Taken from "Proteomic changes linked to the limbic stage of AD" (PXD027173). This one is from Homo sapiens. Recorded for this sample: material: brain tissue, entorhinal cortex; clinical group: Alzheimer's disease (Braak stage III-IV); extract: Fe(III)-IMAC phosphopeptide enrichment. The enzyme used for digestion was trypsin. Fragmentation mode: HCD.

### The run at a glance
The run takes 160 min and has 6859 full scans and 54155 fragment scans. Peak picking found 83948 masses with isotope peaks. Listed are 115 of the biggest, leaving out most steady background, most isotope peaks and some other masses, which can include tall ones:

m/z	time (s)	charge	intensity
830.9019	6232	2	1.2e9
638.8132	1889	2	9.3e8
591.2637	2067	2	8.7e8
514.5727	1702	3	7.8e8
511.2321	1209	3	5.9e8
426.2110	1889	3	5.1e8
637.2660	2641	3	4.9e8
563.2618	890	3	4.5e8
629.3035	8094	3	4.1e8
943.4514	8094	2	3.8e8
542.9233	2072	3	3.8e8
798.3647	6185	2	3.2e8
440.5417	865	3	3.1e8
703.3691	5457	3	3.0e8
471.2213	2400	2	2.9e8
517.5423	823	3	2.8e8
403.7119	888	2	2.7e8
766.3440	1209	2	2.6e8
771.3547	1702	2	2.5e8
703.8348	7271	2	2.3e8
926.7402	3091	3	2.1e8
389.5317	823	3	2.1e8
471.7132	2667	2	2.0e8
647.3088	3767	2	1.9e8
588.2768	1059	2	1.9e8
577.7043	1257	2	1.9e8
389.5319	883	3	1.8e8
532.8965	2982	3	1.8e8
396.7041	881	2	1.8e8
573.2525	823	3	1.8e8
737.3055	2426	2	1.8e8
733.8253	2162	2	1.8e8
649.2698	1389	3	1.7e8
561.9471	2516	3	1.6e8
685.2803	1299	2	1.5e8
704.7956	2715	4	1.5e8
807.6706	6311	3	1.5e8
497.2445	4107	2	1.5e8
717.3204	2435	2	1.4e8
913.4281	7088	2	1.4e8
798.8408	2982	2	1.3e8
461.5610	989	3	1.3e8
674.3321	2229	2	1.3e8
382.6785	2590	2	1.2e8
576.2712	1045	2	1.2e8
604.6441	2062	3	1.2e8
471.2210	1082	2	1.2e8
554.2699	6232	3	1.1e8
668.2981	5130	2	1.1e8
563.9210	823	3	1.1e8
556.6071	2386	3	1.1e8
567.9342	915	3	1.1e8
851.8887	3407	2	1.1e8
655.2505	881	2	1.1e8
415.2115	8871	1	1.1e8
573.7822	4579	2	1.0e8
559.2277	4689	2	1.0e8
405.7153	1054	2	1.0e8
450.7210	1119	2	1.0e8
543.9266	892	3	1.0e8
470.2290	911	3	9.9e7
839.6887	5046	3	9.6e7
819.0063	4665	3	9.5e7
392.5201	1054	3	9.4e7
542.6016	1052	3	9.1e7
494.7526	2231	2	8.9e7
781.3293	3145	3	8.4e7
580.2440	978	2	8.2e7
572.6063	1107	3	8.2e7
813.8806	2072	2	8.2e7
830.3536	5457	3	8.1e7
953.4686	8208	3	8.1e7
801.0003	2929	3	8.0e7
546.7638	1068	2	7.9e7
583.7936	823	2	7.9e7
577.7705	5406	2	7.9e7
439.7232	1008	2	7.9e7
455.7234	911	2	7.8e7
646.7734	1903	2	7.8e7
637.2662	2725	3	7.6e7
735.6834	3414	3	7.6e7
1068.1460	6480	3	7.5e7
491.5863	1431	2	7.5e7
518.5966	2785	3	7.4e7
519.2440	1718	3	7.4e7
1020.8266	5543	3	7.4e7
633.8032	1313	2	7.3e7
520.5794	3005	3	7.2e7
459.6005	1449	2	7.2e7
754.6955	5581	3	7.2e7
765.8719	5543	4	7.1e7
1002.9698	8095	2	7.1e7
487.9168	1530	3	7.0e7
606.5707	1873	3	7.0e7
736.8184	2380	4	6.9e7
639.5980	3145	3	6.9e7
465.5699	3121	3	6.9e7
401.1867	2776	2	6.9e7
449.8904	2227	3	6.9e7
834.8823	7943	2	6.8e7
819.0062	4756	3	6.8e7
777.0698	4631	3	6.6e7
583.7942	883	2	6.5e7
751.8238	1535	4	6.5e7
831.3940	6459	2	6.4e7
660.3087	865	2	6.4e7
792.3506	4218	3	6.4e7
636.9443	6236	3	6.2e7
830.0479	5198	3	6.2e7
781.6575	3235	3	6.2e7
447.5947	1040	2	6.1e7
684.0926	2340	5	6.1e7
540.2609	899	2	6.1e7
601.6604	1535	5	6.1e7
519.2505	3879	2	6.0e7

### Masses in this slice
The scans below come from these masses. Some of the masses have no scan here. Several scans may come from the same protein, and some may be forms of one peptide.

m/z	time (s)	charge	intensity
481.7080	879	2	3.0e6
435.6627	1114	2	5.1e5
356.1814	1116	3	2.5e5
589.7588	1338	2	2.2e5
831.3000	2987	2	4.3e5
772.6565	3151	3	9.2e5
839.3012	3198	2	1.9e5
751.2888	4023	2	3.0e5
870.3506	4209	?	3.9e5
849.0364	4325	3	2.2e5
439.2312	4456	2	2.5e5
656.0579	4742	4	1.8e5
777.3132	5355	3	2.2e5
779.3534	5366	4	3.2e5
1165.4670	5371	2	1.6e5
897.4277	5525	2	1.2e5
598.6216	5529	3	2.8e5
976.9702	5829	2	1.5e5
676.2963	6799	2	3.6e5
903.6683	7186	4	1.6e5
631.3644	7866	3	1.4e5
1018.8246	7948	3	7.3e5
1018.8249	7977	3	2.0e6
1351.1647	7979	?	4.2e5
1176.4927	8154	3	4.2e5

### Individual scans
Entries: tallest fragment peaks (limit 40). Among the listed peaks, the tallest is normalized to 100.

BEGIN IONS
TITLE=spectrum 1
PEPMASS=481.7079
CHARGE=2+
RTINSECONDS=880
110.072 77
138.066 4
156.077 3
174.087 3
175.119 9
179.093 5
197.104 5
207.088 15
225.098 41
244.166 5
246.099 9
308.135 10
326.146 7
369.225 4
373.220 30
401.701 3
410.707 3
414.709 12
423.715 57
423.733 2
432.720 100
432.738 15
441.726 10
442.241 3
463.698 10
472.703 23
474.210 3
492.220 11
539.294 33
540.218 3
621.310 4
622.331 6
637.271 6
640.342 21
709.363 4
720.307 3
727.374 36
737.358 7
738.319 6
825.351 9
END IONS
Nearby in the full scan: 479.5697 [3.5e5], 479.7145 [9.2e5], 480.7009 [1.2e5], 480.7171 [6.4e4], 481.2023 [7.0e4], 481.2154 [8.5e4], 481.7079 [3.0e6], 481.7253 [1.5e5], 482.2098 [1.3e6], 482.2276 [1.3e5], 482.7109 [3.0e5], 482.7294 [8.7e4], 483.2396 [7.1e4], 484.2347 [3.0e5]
Possible sequences:
#1 HSTPS[Phospho]PTR (firm)
Identified fragments:
ion	m/z
imm H	110.07
y1	175.12
a2	197.10
b2-H2O	207.09
b2	225.10
b3-H2O	308.14
b3	326.15
y3	373.22
prec-H3PO4++	432.72
y4-H3PO4	442.24
prec-H2O++	472.70
b5-H3PO4	492.22
y5-H3PO4	539.29
y4	540.22
y5	637.27
y6-H3PO4	640.34
y6-H2O	720.31
y7-H3PO4	727.37
y6	738.32
y7	825.35

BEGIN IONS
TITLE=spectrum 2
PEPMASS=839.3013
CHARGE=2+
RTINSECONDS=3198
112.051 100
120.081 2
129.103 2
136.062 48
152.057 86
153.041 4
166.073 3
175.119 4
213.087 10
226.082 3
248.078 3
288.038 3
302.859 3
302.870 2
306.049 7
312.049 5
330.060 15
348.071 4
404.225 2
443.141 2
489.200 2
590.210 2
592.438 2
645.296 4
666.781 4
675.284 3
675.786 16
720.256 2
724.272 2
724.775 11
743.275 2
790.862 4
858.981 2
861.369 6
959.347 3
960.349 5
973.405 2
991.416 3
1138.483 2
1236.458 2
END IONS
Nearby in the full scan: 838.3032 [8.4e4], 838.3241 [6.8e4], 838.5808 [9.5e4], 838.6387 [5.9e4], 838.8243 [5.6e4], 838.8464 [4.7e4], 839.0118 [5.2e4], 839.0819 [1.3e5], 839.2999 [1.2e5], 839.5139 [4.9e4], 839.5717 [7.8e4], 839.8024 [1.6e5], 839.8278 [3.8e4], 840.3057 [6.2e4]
Possible sequences:
#1 DDPDFESEGS[Phospho]DTQR (good)
Identified fragments:
ion	m/z
imm F	120.08
y1	175.12
y3	404.23
b4	443.14
b5	590.21
y6-H3PO4	645.30
y12-H3PO4++	675.28
y12++	724.27
y6	743.28
y8-H3PO4	861.37
y8	959.35

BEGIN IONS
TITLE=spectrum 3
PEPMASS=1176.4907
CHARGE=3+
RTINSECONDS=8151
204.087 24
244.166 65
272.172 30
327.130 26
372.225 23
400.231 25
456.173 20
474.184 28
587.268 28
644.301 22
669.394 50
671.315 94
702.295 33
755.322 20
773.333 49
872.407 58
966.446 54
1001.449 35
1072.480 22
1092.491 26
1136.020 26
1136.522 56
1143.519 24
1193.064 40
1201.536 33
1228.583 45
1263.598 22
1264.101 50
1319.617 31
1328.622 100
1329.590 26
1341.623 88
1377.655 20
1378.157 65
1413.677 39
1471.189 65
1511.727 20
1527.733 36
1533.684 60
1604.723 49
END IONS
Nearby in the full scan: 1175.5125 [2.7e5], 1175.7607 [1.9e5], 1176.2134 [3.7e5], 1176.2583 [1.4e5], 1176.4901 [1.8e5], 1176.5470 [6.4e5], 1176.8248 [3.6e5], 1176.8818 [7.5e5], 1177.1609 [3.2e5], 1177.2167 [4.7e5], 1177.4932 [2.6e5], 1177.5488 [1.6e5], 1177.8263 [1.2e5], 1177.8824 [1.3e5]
Possible sequences:
#1 AAQQDS[Phospho]DSDGEALGGNPMVAGFQDDVDLEDQPR (tentative)
#2 AAQQDSDS[Phospho]DGEALGGNPMVAGFQDDVDLEDQPR (tentative)
The site of the modification is ambiguous.
Identified fragments under the best match:
ion	m/z
y2	272.17
y3	400.23
y5	644.30
y7	872.41
y17++	966.45
y10	1201.54
y11	1329.59
y13	1533.68
y14	1604.72

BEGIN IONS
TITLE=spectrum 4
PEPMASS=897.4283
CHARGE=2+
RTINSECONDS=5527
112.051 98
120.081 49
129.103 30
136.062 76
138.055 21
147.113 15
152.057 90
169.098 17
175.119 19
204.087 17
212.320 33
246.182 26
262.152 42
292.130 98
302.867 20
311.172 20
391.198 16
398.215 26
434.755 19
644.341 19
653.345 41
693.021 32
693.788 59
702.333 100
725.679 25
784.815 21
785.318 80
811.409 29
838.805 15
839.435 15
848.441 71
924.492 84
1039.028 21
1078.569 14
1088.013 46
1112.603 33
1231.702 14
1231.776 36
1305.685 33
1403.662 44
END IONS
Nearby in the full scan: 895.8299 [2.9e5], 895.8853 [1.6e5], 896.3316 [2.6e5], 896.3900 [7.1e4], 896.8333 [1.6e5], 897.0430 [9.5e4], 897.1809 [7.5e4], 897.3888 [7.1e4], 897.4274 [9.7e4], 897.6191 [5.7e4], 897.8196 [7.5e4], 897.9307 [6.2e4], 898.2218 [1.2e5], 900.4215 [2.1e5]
Possible sequences:
#1 SGFVPNVVHS[Phospho]SEEVVK (fair)
#2 SGFVPNVVHSS[Phospho]EEVVK (speculative)
The site of the modification is ambiguous.
Identified fragments under the best match:
ion	m/z
imm F	120.08
y1-H2O	129.10
y1	147.11
y2	246.18
b3	292.13
int VPN	311.17
b4	391.20
y12-H3PO4++	653.35
y12++	702.33
prec-H3PO4++	848.44
y12-H3PO4	1305.69
y12	1403.66

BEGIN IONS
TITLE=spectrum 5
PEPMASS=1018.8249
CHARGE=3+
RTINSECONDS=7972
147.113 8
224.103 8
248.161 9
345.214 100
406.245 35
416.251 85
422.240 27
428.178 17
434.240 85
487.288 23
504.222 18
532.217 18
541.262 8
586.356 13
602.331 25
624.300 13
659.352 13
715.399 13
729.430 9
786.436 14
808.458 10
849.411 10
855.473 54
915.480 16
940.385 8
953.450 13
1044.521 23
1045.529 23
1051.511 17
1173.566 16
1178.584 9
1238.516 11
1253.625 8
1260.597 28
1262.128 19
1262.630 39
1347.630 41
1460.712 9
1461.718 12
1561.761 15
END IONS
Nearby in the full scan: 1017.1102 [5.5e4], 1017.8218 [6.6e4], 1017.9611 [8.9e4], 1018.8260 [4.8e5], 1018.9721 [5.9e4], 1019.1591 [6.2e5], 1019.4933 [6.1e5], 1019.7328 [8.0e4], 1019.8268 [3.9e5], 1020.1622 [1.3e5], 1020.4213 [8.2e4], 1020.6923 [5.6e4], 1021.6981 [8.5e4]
Possible sequences:
#1 GS[Phospho]PPLPAGPVPSQDITLSSEEEAEVAAPTK (firm)
Identified fragments:
ion	m/z
y1	147.11
b3-H3PO4	224.10
y2	248.16
y3	345.21
y4	416.25
int PAGPV	422.24
int PSQD	428.18
b5-H3PO4	434.24
y5	487.29
a5	504.22
b5	532.22
int PSQDI	541.26
y6	586.36
b7-H3PO4	602.33
int PVPSQD	624.30
b8-H3PO4	659.35
y7	715.40
y8	786.44
b10-H3PO4	855.47
y9	915.48
b10	953.45
y10	1044.52
y10 isotope	1045.53
y20++	1051.51
y11	1173.57
y25-NH3++	1253.63
y12	1260.60
y25++	1262.13
y25++ isotope	1262.63
y13	1347.63
y14	1460.71
y14 isotope	1461.72
y15	1561.76

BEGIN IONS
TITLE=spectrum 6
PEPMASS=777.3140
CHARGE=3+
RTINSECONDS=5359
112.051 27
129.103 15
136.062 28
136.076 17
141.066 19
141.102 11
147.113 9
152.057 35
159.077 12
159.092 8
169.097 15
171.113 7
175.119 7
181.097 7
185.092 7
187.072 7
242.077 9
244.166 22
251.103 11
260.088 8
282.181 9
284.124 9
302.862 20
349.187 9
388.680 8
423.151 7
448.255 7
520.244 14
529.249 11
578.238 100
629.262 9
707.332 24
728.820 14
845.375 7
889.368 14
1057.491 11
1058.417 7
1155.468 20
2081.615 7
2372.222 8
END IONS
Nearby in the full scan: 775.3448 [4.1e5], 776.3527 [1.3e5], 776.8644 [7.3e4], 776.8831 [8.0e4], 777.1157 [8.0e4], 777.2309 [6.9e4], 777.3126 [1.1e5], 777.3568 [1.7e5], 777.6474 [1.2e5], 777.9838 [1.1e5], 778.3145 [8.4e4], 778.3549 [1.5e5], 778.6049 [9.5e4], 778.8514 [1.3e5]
Possible sequences:
#1 GSDYSWSYQTPPSS[Phospho]PSSSSSR (good)
Identified fragments:
ion	m/z
imm Y	136.08
imm W	159.09
y1	175.12
int PS	185.09
b3-H2O	242.08
int YS	251.10
b3	260.09
y3	349.19
y8-H3PO4++	388.68
b4	423.15
y11-H3PO4++	529.25
y11++	578.24
y7	707.33
y11-H3PO4	1057.49
y10	1058.42
y11	1155.47

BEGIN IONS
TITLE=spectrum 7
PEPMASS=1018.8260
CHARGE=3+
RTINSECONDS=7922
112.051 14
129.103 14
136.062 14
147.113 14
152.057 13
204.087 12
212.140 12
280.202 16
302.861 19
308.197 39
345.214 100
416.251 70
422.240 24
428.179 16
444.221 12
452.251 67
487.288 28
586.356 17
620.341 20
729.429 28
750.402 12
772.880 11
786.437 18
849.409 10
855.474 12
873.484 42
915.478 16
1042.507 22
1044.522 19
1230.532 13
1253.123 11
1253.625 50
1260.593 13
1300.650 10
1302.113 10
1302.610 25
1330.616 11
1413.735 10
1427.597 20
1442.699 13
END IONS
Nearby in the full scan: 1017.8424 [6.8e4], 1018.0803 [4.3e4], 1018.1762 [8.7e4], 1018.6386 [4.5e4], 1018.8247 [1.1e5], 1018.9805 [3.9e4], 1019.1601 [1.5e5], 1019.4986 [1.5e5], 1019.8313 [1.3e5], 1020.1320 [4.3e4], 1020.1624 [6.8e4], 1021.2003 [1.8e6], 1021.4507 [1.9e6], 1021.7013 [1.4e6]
The same precursor as scan 5. A modification may sit on another residue here, which would move the fragments between the two sites. The peaks in common include scan 5's y3, y4, y5, y6, y8, y9, y10 and y12.
Possible sequences:
#1 GSPPLPAGPVPSQDITLS[Phospho]SEEEAEVAAPTK (good)
Identified fragments:
ion	m/z
y1-H2O	129.10
y1	147.11
int PPL	308.20
y3	345.21
y4	416.25
int PAGPV	422.24
int PSQD	428.18
b5	452.25
y5	487.29
y6	586.36
b7	620.34
y8	786.44
b10-H2O	855.47
b10	873.48
y9	915.48
y20-H3PO4++	1042.51
y10	1044.52
y25-H3PO4++	1253.12
y12	1260.59
b14	1300.65
y25++	1302.11
y25++ isotope	1302.61
b15	1413.74
y13	1427.60
y14-H3PO4	1442.70

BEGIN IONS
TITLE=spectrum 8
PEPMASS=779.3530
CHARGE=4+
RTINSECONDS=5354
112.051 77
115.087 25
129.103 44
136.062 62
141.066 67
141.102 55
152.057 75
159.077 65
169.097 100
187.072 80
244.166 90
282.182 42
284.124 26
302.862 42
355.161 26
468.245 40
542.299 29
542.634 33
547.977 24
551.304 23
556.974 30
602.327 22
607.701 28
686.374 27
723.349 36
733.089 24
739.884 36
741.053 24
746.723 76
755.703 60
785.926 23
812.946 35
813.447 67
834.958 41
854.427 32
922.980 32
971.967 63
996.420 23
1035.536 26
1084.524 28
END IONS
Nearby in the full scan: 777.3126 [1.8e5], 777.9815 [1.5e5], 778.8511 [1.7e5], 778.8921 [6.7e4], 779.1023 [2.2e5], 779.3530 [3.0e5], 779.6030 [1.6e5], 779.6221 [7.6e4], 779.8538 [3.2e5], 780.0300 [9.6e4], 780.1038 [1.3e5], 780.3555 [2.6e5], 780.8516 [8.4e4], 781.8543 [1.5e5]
Possible sequences: unidentified

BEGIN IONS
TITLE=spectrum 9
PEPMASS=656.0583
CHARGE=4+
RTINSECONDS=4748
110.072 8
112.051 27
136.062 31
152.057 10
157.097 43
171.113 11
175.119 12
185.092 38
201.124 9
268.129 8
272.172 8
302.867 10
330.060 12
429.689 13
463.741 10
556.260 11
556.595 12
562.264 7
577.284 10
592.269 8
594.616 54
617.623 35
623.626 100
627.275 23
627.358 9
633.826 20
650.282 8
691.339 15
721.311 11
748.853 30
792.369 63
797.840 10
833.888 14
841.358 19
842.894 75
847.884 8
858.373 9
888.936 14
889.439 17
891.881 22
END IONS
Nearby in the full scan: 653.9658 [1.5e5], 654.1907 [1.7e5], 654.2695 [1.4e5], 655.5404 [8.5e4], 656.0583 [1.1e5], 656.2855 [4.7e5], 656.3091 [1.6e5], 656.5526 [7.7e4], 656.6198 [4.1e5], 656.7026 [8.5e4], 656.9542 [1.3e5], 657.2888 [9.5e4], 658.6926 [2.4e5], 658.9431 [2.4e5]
Possible sequences:
#1 EDALDDSVSSSSVHAS[Phospho]PLASSPVRK (speculative)
#2 EDALDDSVSSSSVHASPLASS[Phospho]PVRK (speculative)
The site of the modification is ambiguous.
Identified fragments under the best match:
ion	m/z
imm H	110.07
y22++++	577.28
y17++	888.94
y17++ isotope	889.44

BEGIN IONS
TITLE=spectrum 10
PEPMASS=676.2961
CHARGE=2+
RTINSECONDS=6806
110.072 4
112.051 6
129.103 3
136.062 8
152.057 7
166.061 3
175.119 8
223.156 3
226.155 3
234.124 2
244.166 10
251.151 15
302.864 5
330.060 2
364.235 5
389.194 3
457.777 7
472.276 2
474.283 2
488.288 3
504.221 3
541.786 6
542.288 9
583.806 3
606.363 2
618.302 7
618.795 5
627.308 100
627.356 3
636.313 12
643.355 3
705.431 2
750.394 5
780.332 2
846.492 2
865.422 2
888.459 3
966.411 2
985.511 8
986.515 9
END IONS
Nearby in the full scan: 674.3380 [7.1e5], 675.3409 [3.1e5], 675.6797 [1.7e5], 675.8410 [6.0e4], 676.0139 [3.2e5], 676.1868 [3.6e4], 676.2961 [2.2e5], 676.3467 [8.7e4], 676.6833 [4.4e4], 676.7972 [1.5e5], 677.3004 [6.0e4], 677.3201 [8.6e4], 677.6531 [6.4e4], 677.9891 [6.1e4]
Possible sequences:
#1 RYS[Phospho]DFEWLR (firm)
Identified fragments:
ion	m/z
y1	175.12
b3-H3PO4	389.19
y3	474.28
b4-H3PO4	504.22
prec-H3PO4++	627.31
y5	750.39
b6-H3PO4	780.33
y6	865.42
b7-H3PO4	966.41

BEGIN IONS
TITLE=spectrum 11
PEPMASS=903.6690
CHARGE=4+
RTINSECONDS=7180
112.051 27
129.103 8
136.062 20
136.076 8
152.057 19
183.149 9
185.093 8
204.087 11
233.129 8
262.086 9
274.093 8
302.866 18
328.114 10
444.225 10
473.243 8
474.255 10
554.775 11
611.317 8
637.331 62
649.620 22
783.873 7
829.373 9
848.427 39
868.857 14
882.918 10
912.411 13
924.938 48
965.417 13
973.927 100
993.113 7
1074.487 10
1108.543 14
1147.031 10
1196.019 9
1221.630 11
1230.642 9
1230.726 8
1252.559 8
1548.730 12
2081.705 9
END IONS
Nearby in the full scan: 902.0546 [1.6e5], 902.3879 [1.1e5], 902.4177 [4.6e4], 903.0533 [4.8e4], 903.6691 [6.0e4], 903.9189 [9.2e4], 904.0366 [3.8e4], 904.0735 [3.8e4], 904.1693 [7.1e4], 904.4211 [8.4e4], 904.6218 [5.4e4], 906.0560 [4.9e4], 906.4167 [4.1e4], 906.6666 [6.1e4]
Possible sequences:
#1 SPPQNIPNPYLEDTVPINVC[Carbamidomethyl]GGHSQQQS[Phospho]PTEK (good)
Identified fragments:
ion	m/z
y1-H2O	129.10
imm Y	136.08
b2	185.09
y4	474.26
b6	637.33
y17+++	649.62
b8	848.43
y15++	868.86
y17-H3PO4++	924.94
y17-NH3++	965.42
y17++	973.93
b10	1108.54
y21-H3PO4++	1147.03
y21++	1196.02
b11	1221.63
y22++	1252.56
b14-H2O	1548.73

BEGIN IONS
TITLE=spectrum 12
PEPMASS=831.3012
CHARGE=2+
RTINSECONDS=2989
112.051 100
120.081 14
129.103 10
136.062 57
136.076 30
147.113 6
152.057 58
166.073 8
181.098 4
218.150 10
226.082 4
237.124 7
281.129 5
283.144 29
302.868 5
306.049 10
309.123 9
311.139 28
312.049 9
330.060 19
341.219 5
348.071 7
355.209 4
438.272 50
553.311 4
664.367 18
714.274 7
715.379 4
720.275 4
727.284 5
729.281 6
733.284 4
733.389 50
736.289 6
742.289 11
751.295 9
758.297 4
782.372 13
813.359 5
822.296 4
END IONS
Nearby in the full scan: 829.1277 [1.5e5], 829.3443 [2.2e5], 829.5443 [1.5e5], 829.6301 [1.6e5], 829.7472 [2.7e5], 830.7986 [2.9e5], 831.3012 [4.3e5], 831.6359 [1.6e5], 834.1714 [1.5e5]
Possible sequences: no reliable match

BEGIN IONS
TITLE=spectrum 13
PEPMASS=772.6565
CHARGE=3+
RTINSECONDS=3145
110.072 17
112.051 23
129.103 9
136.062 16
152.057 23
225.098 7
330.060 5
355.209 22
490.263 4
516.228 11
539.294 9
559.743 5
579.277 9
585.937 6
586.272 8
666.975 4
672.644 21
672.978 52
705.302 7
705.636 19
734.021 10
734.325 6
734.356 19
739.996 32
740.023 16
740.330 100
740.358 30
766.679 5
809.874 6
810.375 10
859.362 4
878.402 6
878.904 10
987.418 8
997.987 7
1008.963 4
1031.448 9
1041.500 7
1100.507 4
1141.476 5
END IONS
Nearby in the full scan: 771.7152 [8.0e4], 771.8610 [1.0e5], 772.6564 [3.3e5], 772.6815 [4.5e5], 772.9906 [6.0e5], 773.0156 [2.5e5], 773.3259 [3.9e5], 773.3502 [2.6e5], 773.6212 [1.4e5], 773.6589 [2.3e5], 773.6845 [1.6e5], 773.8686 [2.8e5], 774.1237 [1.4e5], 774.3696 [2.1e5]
Possible sequences:
#1 SSSSSSSSSSEESEAEPQQENR (tentative)
Identified fragments:
ion	m/z
y9	1100.51

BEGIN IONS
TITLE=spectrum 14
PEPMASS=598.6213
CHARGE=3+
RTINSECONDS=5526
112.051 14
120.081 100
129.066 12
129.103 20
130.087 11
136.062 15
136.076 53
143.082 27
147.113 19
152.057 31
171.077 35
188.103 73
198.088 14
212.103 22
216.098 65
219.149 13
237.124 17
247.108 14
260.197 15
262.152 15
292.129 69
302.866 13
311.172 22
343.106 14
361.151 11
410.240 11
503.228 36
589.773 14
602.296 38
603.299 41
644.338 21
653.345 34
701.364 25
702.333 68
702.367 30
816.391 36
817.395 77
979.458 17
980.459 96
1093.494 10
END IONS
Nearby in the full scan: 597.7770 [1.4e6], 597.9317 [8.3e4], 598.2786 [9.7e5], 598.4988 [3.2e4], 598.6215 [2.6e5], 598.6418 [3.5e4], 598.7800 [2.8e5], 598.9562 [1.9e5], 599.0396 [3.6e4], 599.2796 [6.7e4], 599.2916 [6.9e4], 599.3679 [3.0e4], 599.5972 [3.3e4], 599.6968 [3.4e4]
Possible sequences:
#1 SGFVPNVVHS[Phospho]SEEVVK (tentative)
#2 SGFVPNVVHSS[Phospho]EEVVK (tentative)
The site of the modification is ambiguous.
Identified fragments under the best match:
ion	m/z
imm F	120.08
y1-H2O	129.10
y1-NH3	130.09
y1	147.11
b3	292.13
int VPN	311.17
int VPNV	410.24
b6	602.30
y12-H3PO4++	653.35
b7	701.36
y12++	702.33
y14-H2O++	816.39
y9	1093.49

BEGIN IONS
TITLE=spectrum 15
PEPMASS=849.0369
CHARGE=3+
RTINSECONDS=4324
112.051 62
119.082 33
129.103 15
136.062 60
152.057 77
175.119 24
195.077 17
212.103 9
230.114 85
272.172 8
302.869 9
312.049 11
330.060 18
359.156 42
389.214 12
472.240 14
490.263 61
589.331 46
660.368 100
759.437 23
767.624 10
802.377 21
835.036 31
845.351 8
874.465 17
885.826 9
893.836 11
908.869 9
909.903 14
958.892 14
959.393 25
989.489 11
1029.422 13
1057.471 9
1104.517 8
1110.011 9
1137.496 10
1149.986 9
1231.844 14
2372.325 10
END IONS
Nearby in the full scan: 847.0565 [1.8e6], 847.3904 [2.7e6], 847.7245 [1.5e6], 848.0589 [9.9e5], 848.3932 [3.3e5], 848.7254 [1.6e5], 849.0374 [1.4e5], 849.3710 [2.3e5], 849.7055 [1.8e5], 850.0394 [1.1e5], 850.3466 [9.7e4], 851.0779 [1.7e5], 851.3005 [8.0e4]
Possible sequences:
#1 TQELRTAKDS[Phospho]DDDDDVAVTVDR via the M+1 peak (tentative)
#2 TQELRT[Phospho]AKDSDDDDDVAVTVDR via the M+1 peak (tentative)
The site of the modification is ambiguous.
Identified fragments under the best match:
ion	m/z
y1	175.12
b2-H2O	212.10
b2	230.11
b3	359.16
y3	389.21
b4	472.24
y4	490.26
y5	589.33
y6	660.37
y7	759.44
y8	874.47
y17-H3PO4++	909.90
y17++	958.89
y17++ isotope	959.39
y9	989.49
y10	1104.52

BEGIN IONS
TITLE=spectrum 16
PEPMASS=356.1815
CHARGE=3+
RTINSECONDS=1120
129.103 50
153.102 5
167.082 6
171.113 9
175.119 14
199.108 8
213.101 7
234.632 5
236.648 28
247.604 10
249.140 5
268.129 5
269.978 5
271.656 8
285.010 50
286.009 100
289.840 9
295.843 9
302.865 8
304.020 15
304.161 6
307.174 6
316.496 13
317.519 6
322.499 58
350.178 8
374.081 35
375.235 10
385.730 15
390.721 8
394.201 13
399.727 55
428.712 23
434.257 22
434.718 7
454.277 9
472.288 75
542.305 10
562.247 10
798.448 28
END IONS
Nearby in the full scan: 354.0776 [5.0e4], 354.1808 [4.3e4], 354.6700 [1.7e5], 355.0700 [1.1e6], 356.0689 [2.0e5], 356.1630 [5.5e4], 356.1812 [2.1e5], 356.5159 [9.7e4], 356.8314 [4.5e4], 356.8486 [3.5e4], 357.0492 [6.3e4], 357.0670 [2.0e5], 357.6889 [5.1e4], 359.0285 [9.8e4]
Possible sequences:
#1 TPS[Phospho]TKPTVR (fair)
#2 TPST[Phospho]KPTVR (speculative)
The site of the modification is ambiguous.
Identified fragments under the best match:
ion	m/z
a2	171.11
y1	175.12
b2	199.11
y4++	236.65
b5-H3PO4++	249.14
b3-H3PO4	268.13
y8+++	322.50
prec-H2O+++	350.18
y3	375.24
y7-H3PO4++	385.73
y8-H3PO4++	434.26
y7++	434.72
y4-H2O	454.28
y4	472.29

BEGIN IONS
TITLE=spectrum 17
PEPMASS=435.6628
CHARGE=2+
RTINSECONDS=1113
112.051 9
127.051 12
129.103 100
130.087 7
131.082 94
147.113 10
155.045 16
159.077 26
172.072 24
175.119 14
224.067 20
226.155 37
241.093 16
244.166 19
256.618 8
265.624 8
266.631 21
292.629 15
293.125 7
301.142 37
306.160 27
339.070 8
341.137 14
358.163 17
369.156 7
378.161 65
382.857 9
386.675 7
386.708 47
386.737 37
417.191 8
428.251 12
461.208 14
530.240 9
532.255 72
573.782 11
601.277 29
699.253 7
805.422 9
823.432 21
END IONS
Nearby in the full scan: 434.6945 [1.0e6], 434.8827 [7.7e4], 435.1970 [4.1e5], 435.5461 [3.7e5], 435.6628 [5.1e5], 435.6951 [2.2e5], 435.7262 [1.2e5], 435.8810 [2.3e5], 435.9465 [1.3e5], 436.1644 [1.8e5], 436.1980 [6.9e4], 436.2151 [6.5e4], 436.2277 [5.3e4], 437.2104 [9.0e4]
Possible sequences:
#1 GNS[Phospho]PEMR (firm)
Identified fragments:
ion	m/z
b2-NH3	155.05
b2	172.07
y1	175.12
b3-H3PO4	241.09
y4++	266.63
y5-H3PO4++	301.14
y2	306.16
b3	339.07
y6-H3PO4++	358.16
prec-H3PO4++	386.68
y3-H2O	417.19
y4	532.26
y5-H3PO4	601.28
y5	699.25

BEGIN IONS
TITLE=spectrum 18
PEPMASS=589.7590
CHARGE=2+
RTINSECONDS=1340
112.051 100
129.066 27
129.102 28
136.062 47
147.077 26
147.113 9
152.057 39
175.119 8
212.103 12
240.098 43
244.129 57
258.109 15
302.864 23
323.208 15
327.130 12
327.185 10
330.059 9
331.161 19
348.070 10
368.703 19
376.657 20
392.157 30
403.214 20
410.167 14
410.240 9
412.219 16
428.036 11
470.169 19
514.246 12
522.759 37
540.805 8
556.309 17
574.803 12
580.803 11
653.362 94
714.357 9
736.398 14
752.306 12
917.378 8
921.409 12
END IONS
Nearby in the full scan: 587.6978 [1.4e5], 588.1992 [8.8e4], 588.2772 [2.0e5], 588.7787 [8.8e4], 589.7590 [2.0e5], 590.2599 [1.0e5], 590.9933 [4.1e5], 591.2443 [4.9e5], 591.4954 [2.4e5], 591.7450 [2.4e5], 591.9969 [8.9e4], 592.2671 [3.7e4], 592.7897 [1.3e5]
Possible sequences:
#1 EQST[Phospho]PPKSPQ (firm)
Identified fragments:
ion	m/z
y1-H2O	129.07
y1	147.08
b2-H2O	240.10
y2	244.13
b2	258.11
int PPK	323.21
b3-H2O	327.13
y6++	327.19
y3	331.16
y7-H3PO4++	368.70
int PPKS	410.24
y8-H3PO4++	412.22
y5	556.31
y6	653.36
y7-H3PO4	736.40
b8-H2O	917.38
y8	921.41

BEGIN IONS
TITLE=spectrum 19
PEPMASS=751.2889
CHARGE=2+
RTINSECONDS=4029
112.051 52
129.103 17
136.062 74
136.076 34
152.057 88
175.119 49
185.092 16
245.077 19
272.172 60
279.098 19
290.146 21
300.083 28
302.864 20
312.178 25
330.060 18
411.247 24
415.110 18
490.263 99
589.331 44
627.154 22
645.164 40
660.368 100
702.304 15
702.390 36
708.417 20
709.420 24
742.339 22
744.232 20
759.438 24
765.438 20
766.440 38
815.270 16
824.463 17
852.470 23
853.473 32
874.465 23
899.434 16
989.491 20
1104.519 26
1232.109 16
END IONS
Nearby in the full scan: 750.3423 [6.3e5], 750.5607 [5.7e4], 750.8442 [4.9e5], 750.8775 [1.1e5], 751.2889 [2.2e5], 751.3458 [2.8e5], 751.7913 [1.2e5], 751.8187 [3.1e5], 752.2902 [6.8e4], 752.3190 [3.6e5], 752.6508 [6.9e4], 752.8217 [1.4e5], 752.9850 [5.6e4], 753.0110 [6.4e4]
Possible sequences:
#1 S[Phospho]DDDDDVAVTVDR (firm)
Identified fragments:
ion	m/z
y1	175.12
y2	290.15
b3-H3PO4	300.08
b4-H3PO4	415.11
y4	490.26
y5	589.33
b6-H3PO4	645.16
y6	660.37
prec-H3PO4++	702.30
b7-H3PO4	744.23
y7	759.44
b8-H3PO4	815.27
y8	874.47
y9	989.49
y10	1104.52

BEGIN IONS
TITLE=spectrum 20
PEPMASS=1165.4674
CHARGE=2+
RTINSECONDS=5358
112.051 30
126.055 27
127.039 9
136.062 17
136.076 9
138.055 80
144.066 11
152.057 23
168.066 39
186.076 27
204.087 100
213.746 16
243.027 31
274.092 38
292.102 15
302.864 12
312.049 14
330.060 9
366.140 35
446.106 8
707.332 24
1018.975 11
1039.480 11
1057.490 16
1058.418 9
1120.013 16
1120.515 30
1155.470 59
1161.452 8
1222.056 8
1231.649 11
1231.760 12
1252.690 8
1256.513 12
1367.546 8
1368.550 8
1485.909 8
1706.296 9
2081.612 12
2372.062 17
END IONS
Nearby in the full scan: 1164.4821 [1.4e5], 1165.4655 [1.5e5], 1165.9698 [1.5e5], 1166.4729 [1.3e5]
Same neutral mass as scan 6, in a different charge state and at about the same time. Recurring here: scan 6's y7, y10 and y11.
Possible sequences:
#1 GSDYSWSYQTPPSS[Phospho]PSSSSSR (tentative)
#2 GSDYSWSYQTPPS[Phospho]SPSSSSSR (speculative)
The site of the modification is ambiguous.
Identified fragments under the best match:
ion	m/z
imm Y	136.08
y7	707.33
y11-H3PO4	1057.49
y10	1058.42
y11	1155.47
y12	1256.51
y13-NH3	1367.55
y13-NH3 isotope	1368.55

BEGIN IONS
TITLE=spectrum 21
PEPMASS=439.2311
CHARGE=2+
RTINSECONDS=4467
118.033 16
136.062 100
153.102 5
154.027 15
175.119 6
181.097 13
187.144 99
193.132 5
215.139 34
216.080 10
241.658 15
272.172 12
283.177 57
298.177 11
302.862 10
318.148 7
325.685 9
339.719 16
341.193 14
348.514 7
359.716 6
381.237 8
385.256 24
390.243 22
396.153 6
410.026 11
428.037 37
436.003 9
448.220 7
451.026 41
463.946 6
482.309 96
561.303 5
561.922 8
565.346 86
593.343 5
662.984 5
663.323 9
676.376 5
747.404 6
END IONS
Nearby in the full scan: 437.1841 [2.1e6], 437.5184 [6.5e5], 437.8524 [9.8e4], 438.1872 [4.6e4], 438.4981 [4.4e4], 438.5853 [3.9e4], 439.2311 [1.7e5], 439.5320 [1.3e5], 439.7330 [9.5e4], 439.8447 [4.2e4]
Possible sequences:
#1 TLT[Phospho]PPLR (firm)
Identified fragments:
ion	m/z
y1	175.12
a2	187.14
b2	215.14
y4++	241.66
y5-H3PO4++	283.18
b3-H3PO4	298.18
y6-H3PO4++	339.72
y3	385.26
prec-H3PO4++	390.24
b3	396.15
y4	482.31
y5-H3PO4	565.35
y5	663.32

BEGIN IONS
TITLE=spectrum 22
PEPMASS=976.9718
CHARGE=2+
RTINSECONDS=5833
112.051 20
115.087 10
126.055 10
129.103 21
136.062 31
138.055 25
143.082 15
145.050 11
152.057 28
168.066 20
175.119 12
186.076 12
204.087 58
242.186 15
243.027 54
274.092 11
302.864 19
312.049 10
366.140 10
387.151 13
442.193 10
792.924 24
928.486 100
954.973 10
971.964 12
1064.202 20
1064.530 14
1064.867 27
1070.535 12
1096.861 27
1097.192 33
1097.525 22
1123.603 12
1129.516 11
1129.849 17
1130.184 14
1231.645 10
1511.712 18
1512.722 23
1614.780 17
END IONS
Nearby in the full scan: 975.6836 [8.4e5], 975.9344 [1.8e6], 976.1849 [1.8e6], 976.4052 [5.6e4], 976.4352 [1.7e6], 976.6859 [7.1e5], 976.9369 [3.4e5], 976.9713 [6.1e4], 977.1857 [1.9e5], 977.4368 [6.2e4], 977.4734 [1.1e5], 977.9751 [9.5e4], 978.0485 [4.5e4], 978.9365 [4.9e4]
Possible sequences:
#1 LKSIEQS[Phospho]IEQEEGLNR (speculative)
#2 LKS[Phospho]IEQSIEQEEGLNR (speculative)
The site of the modification is ambiguous.
Identified fragments under the best match:
ion	m/z
y1	175.12
b2	242.19

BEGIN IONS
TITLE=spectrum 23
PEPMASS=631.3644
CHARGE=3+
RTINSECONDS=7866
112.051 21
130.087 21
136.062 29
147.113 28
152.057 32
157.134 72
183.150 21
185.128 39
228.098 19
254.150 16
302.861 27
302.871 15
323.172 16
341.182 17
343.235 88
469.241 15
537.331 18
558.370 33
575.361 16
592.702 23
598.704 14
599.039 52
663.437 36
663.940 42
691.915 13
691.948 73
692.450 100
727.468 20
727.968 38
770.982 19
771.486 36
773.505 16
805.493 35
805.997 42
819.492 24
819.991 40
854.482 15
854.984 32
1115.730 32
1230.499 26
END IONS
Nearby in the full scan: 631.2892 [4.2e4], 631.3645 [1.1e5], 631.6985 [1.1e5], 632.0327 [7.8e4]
Possible sequences:
#1 ALS[Phospho]SAGPIPIRPPIVPVK (good)
Identified fragments:
ion	m/z
y1-NH3	130.09
y1	147.11
a2	157.13
b2	185.13
b3-H3PO4	254.15
b4-H3PO4	341.18
y3	343.24
b6-H3PO4	469.24
y10++	558.37
prec-H3PO4+++	598.70
y12++	663.44
y12++ isotope	663.94
y13++	691.95
y13++ isotope	692.45
y14++	727.47
y15++	770.98
y16-H3PO4++	805.49
y16-H3PO4++ isotope	806.00
y16++	854.48
y10	1115.73

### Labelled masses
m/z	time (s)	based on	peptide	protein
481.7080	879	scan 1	HSTPS[Phospho]PTR	RANBP2
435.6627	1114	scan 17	GNS[Phospho]PEMR	JCAD
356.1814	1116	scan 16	TPS[Phospho]TKPTVR (site uncertain)	MTSS2
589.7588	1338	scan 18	EQST[Phospho]PPKSPQ	LARP4B
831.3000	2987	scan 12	unlabelled	-
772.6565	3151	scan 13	SSSSSSSSSSEESEAEPQQENR (uncertain)	JCAD, if the peptide is right
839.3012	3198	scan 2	DDPDFESEGS[Phospho]DTQR	RABL6
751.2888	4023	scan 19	S[Phospho]DDDDDVAVTVDR	STX1A
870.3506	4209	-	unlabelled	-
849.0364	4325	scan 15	TQELRTAKDS[Phospho]DDDDDVAVTVDR via the M+1 peak (site uncertain)	STX1A
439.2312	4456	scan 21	TLT[Phospho]PPLR	ZC3H13
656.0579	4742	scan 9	EDALDDSVSSSSVHAS[Phospho]PLASSPVRK (only a guess)	RANBP2 (or a close relative), if the peptide is right
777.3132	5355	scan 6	GSDYSWSYQTPPSS[Phospho]PSSSSSR	MTSS2
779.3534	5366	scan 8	unlabelled	-
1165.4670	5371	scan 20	GSDYSWSYQTPPSS[Phospho]PSSSSSR (uncertain)	MTSS2, if the peptide is right
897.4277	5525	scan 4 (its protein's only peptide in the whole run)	SGFVPNVVHS[Phospho]SEEVVK (site uncertain)	RAB39B (rests on one peptide)
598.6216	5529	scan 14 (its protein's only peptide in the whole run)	SGFVPNVVHS[Phospho]SEEVVK (site uncertain)	RAB39B (rests on one peptide)
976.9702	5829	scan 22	LKSIEQS[Phospho]IEQEEGLNR (only a guess)	STX1A, if the peptide is right
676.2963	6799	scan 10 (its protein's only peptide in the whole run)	RYS[Phospho]DFEWLR	SNX3 (rests on one peptide)
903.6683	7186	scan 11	SPPQNIPNPYLEDTVPINVC[Carbamidomethyl]GGHSQQQS[Phospho]PTEK	JCAD
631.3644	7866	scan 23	ALS[Phospho]SAGPIPIRPPIVPVK	MTSS2
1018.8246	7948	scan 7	GSPPLPAGPVPSQDITLS[Phospho]SEEEAEVAAPTK	RABL6
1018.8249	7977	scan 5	GS[Phospho]PPLPAGPVPSQDITLSSEEEAEVAAPTK	RABL6
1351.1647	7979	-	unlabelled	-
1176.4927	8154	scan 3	AAQQDS[Phospho]DSDGEALGGNPMVAGFQDDVDLEDQPR (site uncertain)	RABL6

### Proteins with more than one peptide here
- Scans 2, 3, 5 and 7: 3 peptides of Rab-like protein 6 (RABL6, Q3YEC7). These scans cover residues 420-482 and 571-584 of its 729 residues.
- Scans 6, 16 and 23: 3 peptides of Protein MTSS 2 (MTSS2, Q765P7). These scans cover residues 251-271, 567-575 and 577-594 of its 747 residues. Scan 20 may belong here too.
- Scans 11 and 17: 2 peptides of Junctional cadherin 5-associated protein (JCAD, Q9P266). These scans cover residues 348-379 and 883-889 of its 1359 residues. Scan 13 may belong here too.
- Scans 15 and 19: 2 peptides of Syntaxin-1A (STX1A, Q16623). These scans cover residues 5-26 of its 288 residues. Scan 22 may belong here too.